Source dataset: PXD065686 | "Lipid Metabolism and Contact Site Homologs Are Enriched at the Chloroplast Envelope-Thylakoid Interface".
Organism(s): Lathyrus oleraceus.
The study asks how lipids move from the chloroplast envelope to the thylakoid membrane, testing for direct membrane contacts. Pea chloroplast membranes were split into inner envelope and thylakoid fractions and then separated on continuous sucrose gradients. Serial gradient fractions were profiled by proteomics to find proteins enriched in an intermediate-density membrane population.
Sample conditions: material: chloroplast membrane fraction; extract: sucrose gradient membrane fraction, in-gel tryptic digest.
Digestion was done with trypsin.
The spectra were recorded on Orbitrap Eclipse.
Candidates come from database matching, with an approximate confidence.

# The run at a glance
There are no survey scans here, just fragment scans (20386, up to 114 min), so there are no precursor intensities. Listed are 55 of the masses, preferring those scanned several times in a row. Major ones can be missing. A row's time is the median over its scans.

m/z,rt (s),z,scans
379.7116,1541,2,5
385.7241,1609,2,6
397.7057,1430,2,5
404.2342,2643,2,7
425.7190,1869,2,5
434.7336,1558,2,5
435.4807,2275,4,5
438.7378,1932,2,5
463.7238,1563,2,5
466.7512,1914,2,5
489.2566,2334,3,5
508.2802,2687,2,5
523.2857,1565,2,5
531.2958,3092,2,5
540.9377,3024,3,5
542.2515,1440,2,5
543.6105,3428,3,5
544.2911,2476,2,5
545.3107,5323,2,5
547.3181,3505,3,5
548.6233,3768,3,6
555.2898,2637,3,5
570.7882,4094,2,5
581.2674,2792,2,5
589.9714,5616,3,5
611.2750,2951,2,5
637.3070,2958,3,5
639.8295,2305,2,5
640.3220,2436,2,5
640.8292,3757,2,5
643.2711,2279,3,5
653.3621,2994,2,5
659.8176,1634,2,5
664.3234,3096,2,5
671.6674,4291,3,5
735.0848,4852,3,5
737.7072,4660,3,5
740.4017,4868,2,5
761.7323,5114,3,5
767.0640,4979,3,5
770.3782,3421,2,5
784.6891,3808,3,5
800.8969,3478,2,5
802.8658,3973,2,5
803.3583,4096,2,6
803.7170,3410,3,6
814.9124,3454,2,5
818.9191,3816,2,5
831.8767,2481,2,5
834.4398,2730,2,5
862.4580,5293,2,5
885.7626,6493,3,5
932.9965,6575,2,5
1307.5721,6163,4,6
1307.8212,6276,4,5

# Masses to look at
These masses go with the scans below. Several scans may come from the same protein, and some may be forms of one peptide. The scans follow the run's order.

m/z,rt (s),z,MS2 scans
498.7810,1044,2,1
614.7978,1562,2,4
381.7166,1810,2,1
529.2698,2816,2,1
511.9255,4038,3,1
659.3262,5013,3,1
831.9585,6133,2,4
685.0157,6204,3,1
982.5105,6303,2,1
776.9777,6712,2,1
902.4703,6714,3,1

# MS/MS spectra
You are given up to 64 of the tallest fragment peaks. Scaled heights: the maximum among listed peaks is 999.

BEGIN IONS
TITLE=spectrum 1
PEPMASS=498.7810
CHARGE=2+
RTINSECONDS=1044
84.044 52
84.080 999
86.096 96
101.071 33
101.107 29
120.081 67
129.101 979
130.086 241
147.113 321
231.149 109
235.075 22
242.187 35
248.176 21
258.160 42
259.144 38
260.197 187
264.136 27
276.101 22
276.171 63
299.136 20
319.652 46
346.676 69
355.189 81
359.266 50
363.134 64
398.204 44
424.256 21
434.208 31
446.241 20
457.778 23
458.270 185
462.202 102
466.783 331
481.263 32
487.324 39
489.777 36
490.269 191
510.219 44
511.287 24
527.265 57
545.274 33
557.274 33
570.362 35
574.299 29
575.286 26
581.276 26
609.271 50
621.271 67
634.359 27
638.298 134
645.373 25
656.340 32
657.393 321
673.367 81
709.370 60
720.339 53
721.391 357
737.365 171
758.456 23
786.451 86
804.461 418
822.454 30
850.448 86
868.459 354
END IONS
Peak annotations:
147.113	y1
260.197	y2
359.266	y3
487.324	y4
634.359	y5
721.391	y6
868.459	y7
276.171	b2
638.298	b5
319.652	b5++
737.365	b6
850.448	b7
129.101	y1-H2O
130.086	y1-NH3
242.187	y2-H2O
570.362	y5-CH4SO
657.393	y6-CH4SO
804.461	y7-CH4SO
258.160	b2-H2O
259.144	b2-NH3
446.241	b4-CH4SO
574.299	b5-CH4SO
621.271	b5-NH3
673.367	b6-CH4SO
720.339	b6-NH3
786.451	b7-CH4SO
101.107	a1
248.176	a2
709.370	a6
822.454	a7
466.783	p-CH4SO++
489.777	p-H2O++
490.269	p-NH3++
363.134	SM[+15.9949]Q internal
462.202	SM[+15.9949]QV internal
84.044	Imm-Q-NH3
84.080	Imm-K-NH3
86.096	Imm-L/I
101.071	Imm-Q
120.081	Imm-F
Top candidate: KFSM[+15.9949]QVLK (0.99)

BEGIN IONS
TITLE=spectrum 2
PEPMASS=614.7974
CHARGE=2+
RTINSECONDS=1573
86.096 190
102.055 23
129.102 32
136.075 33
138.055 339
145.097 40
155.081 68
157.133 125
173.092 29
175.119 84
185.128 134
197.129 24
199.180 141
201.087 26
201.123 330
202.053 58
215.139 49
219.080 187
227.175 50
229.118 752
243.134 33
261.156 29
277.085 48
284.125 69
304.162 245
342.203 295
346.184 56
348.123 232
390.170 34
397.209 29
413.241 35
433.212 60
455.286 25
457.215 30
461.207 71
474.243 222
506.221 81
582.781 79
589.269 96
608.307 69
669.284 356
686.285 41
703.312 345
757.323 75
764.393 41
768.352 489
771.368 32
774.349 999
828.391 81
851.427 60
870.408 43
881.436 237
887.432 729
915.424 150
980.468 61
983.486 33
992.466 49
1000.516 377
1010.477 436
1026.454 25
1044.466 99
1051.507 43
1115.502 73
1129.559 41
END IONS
Peak annotations:
261.156	y2
608.307	y5
771.368	y6
828.391	y7
915.424	y8
1044.466	y9
1115.502	y10
185.128	b2
129.102	y1-H2O
764.393	y7-CH4SO
851.427	y8-CH4SO
980.468	y9-CH4SO
1026.454	y9-H2O
1051.507	y10-CH4SO
157.133	a2
86.096	Imm-L/I
102.055	Imm-E
136.075	Imm-Y
Top candidate: IAESGYSM[+15.9949]LNK (0.90)
Likely co-fragmented peptide: AM[+15.9949]EIVYSDER (2+), giving y1 175.119, b2 219.080, y2 304.162, b3 348.123, b4 461.207, y4 506.221, y5 669.284, y6 768.352, y7 881.436, y8 1010.477

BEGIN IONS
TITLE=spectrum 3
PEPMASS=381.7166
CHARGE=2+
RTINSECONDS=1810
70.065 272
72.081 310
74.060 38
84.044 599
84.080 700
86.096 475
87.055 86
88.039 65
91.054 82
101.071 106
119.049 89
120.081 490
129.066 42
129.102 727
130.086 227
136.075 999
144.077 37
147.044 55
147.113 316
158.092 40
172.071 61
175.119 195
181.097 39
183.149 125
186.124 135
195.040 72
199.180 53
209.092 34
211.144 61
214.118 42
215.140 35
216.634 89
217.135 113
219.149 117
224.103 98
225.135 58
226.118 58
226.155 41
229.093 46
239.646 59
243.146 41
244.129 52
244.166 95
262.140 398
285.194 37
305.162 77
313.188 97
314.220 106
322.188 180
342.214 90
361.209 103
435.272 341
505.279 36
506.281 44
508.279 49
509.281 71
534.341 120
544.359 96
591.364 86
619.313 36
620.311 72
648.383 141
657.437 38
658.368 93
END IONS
Peak annotations:
175.119	y1
322.188	y2
435.272	y3
534.341	y4
591.364	y5
648.383	y6
172.071	b2
229.093	b3
158.092	y1-NH3
305.162	y2-NH3
87.055	a1
144.077	a2
214.118	GGV internal
72.081	Imm-V
86.096	Imm-L/I
120.081	Imm-F
Top candidate: NGGVLFR (0.99)
Likely co-fragmented peptide: GKGVYQFVDK (3+), giving y1 147.113, b2 186.124, b3 243.146, y2 262.140, b4 342.214, y3 361.209, b5 505.279, y4 508.279

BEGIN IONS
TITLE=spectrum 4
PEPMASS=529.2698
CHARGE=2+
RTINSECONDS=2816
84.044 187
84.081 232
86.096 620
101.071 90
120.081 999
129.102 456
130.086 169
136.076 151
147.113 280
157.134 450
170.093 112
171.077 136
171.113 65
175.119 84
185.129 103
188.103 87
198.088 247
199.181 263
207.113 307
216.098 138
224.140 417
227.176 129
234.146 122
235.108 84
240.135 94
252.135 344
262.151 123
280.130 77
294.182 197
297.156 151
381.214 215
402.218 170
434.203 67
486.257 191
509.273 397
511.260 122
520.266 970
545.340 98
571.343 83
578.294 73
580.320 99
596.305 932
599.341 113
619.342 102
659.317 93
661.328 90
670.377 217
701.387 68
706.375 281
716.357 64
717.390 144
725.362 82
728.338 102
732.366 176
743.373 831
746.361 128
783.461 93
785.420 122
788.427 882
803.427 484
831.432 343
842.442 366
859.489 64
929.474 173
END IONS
Peak annotations:
147.113	y1
294.182	y2
381.214	y3
509.273	y5
596.305	y6
743.373	y7
842.442	y8
929.474	y9
216.098	b2
129.102	y1-H2O
130.086	y1-NH3
578.294	y6-H2O
725.362	y7-H2O
198.088	b2-H2O
297.156	b3-H2O
659.317	b7-H2O
101.071	a1
188.103	a2
520.266	p-H2O++
207.113	FS-CO internal
235.108	FS internal
84.044	Imm-Q-NH3
84.081	Imm-K-NH3
120.081	Imm-F
Top candidate: QSVFSGASFK (0.99)
Likely co-fragmented peptide: ALLEKDIPSGNTISK (3+), giving b2 185.129, y2 234.146, y6 619.342, b6 670.377, y7 706.375, b7 783.461, y8 803.427

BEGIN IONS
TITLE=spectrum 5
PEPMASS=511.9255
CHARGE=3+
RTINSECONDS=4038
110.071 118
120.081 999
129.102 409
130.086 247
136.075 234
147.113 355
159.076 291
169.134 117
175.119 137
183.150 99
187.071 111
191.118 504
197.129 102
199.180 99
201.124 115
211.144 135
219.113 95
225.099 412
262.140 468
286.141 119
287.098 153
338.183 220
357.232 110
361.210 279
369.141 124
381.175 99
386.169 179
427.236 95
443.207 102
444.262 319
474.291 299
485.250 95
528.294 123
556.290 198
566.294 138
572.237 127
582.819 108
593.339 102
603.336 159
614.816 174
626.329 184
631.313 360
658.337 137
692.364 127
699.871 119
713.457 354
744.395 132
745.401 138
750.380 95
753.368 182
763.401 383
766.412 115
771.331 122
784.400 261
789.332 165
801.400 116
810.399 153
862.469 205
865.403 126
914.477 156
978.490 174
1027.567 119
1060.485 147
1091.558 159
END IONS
Peak annotations:
147.113	y1
262.140	y2
361.210	y3
474.291	y4
603.336	y5
750.380	y6
865.403	y7
978.490	y8
1091.558	y9
614.816	y10++
658.337	y11++
219.113	b2
443.207	b4
556.290	b5
784.400	b7
1060.485	b9
129.102	y1-H2O
130.086	y1-NH3
801.400	y7-CH4SO
1027.567	y9-CH4SO
582.819	y10-CH4SO++
191.118	a2
528.294	a5
225.099	SH internal
338.183	SHL internal
485.250	FSHL internal
110.071	Imm-H
120.081	Imm-F
Top candidate: AFSHLLDM[+15.9949]ELVDK (0.99)

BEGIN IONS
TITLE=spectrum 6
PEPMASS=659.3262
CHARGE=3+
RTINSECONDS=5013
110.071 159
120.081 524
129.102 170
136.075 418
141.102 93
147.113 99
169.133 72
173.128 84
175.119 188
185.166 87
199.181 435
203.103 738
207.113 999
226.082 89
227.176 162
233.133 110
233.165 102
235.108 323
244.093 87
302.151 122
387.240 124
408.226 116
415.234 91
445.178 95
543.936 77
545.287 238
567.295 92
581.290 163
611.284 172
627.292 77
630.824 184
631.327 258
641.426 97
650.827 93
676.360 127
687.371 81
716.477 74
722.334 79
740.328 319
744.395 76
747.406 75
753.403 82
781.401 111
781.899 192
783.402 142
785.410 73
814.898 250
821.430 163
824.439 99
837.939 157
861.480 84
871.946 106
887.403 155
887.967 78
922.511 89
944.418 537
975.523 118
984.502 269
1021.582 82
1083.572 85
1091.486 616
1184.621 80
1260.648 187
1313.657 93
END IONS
Peak annotations:
147.113	y1
408.226	y3
545.287	y4
821.430	y6
984.502	y7
1083.572	y8
1184.621	y9
1313.657	y10
814.898	y13++
235.108	b2
129.102	y1-H2O
722.334	y11-NH3++
207.113	a2
445.178	PAM[+15.9949]E internal
110.071	Imm-H
120.081	Imm-F
136.075	Imm-Y
Top candidate: SFLPAM[+15.9949]ETVYYIHNFK (0.99)

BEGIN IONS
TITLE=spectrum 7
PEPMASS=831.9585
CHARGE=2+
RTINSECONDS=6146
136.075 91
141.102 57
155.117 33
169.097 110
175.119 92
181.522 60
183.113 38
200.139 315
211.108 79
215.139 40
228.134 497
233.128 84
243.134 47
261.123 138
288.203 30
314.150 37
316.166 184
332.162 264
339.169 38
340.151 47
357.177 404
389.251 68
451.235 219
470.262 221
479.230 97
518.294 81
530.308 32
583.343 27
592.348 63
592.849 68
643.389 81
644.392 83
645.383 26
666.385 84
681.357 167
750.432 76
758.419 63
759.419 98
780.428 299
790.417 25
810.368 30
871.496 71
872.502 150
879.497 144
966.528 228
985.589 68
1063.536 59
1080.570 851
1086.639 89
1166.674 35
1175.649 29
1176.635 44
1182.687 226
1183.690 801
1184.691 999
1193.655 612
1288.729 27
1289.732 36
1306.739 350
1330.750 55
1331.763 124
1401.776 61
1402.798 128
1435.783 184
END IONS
Peak annotations:
175.119	y1
288.203	y2
389.251	y3
518.294	y4
681.357	y5
780.428	y6
879.497	y7
966.528	y8
1080.570	y9
1193.655	y10
1306.739	y11
1435.783	y12
228.134	b2
357.177	b3
470.262	b4
583.343	b5
1063.536	y9-NH3
1175.649	y10-H2O
1176.635	y10-NH3
1288.729	y11-H2O
211.108	b2-NH3
339.169	b3-H2O
340.151	b3-NH3
200.139	a2
215.139	TL internal
243.134	LE internal
136.075	Imm-Y
1289.732	y11-H2O iso1
Top candidate: NLELINSVVYETLR (0.99)
Likely co-fragmented peptide: YPAFPTILDINQIR (2+), giving b2 261.123, b3 332.162, b4 479.230, y4 530.308, y5 643.389, y6 758.419, b7 790.417, y7 871.496, y10 1182.687

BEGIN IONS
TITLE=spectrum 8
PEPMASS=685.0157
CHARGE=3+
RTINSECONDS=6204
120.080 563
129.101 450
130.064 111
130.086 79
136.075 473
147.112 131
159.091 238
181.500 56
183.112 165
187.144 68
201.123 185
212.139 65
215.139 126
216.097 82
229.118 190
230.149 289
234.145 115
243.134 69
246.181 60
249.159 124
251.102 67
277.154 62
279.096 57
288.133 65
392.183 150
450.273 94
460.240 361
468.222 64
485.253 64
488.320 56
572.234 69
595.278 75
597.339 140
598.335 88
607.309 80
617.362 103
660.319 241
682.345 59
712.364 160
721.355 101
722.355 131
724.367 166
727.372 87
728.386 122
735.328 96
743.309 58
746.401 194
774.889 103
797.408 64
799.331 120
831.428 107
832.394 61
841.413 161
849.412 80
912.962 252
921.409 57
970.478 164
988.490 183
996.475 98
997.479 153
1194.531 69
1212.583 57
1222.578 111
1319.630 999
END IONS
Peak annotations:
147.112	y1
246.181	y2
450.273	y4
597.339	y5
712.364	y6
841.413	y7
1222.578	y10
1319.630	y11
660.319	y11++
724.367	y12++
774.889	y13++
831.428	y14++
912.962	y15++
970.478	y16++
229.118	b2
392.183	b3
129.101	y1-H2O
130.086	y1-NH3
201.123	a2
187.144	LT-CO internal
212.139	TK-H2O internal
215.139	LT internal
230.149	TK internal
249.159	YL-CO internal
251.102	DY-CO internal
277.154	YL internal
279.096	DY internal
120.080	Imm-F
136.075	Imm-Y
Top candidate: LDYLTKPSFFEDFGFVK (0.99)

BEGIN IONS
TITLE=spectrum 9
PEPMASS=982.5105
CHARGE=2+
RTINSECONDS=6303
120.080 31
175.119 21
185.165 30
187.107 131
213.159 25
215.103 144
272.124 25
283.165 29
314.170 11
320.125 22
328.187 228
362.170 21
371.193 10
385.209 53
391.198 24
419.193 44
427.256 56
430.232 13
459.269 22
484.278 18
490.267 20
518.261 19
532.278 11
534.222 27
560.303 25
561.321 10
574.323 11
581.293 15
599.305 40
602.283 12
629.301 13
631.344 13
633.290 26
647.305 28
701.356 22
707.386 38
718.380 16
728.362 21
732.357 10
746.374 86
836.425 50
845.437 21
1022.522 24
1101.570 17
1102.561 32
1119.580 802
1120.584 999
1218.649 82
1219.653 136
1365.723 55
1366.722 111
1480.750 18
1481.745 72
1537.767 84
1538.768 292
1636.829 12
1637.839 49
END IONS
Peak annotations:
175.119	y1
459.269	y4
707.386	y6
836.425	y7
1022.522	y9
1119.580	y10
560.303	y10++
1218.649	y11
1365.723	y12
1480.750	y13
1537.767	y14
1636.829	y15
215.103	b2
328.187	b3
427.256	b4
484.278	b5
599.305	b6
746.374	b7
845.437	b8
1101.570	y10-H2O
1102.561	y10-NH3
732.357	y13-NH3++
581.293	b6-H2O
728.362	b7-H2O
187.107	a2
718.380	a7
185.165	VL-CO internal
213.159	VL internal
272.124	VGD internal
320.125	GDF internal
362.170	DFV internal
385.209	LVGD internal
419.193	VGDF internal
120.080	Imm-F
1120.584	y10 iso1
Top candidate: DVLVGDFVPSVEFTGNIR (0.99)

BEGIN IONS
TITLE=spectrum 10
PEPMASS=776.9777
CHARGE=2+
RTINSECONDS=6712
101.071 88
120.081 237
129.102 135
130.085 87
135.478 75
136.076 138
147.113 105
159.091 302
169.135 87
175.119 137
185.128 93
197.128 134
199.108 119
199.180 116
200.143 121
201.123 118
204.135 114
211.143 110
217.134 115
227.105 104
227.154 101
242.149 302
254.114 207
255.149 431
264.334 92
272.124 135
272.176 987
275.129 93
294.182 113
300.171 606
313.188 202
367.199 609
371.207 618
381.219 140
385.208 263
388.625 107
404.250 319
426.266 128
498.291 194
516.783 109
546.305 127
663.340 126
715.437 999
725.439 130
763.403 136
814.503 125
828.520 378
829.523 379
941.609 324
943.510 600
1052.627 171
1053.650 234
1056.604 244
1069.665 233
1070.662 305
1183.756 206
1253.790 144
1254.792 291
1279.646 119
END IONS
Peak annotations:
147.113	y1
204.135	y2
404.250	y4
715.437	y7
828.520	y8
941.609	y9
1069.665	y10
1253.790	y12
300.171	b2
371.207	b3
725.439	b6
129.102	y1-H2O
130.085	y1-NH3
1052.627	y10-NH3
272.176	a2
185.128	LA internal
199.108	PT internal
201.123	IS internal
211.143	LP internal
242.149	LQ internal
313.188	ALQ internal
101.071	Imm-Q
159.091	Imm-W
829.523	y8 iso1
1070.662	y10 iso1
Top candidate: WLALQLLPTISIGK (0.99)

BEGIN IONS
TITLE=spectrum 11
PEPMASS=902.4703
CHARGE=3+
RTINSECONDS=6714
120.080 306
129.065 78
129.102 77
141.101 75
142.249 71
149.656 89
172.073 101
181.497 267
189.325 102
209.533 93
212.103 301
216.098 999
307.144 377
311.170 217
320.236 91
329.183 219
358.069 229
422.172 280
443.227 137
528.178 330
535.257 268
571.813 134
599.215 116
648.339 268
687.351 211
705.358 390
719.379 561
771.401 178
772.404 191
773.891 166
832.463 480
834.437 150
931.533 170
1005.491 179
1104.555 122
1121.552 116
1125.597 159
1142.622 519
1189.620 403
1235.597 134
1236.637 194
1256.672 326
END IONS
Peak annotations:
307.144	y2
422.172	y3
535.257	y4
648.339	y5
719.379	y6
832.463	y7
931.533	y8
1142.622	y10
571.813	y10++
1256.672	y11
772.404	y14++
216.098	b2
329.183	b3
771.401	b7
129.102	y1-H2O
1125.597	y10-NH3
311.170	b3-H2O
212.103	NP internal
443.227	PPTF internal
687.351	PPTFPF internal
120.080	Imm-F
Top candidate: TNIPPTFPFFTSVNPNVIALLDC[+57.0215]K (0.99)

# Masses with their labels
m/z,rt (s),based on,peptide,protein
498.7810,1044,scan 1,KFSM[+15.9949]QVLK,Uncharacterized protein (A0A9D5ANP0)
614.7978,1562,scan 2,IAESGYSM[+15.9949]LNK,Uncharacterized protein (A0A9D5ANP0)
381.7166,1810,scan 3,NGGVLFR,DUF1995 domain-containing protein (A0A9D4YIH7)
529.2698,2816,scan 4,QSVFSGASFK,DUF1995 domain-containing protein (A0A9D4YIH7)
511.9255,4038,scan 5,AFSHLLDM[+15.9949]ELVDK,Uncharacterized protein (A0A9D5ANP0)
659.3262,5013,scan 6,SFLPAM[+15.9949]ETVYYIHNFK,DUF1995 domain-containing protein (A0A9D4YIH7)
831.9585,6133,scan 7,NLELINSVVYETLR,Uncharacterized protein (A0A9D5ANP0)
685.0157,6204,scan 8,LDYLTKPSFFEDFGFVK,DUF1995 domain-containing protein (A0A9D4YIH7)
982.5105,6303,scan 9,DVLVGDFVPSVEFTGNIR,Uncharacterized protein (A0A9D5ANP0)
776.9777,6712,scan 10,WLALQLLPTISIGK,Uncharacterized protein (A0A9D5ANP0)
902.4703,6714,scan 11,TNIPPTFPFFTSVNPNVIALLDC[+57.0215]K,Uncharacterized protein (A0A9D5ANP0)

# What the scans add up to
- Scans 1, 2, 5, 7, 9, 10 and 11: 7 peptides of Uncharacterized protein (KIW84_057316, A0A9D5ANP0). These scans cover residues 83-119, 121-138, 155-162, 222-246 and 354-367 of its 493 residues.
- Scans 3, 4, 6 and 8: 4 peptides of DUF1995 domain-containing protein (KIW84_024099, A0A9D4YIH7). These scans cover residues 166-192, 266-281 and 284-290 of its 330 residues.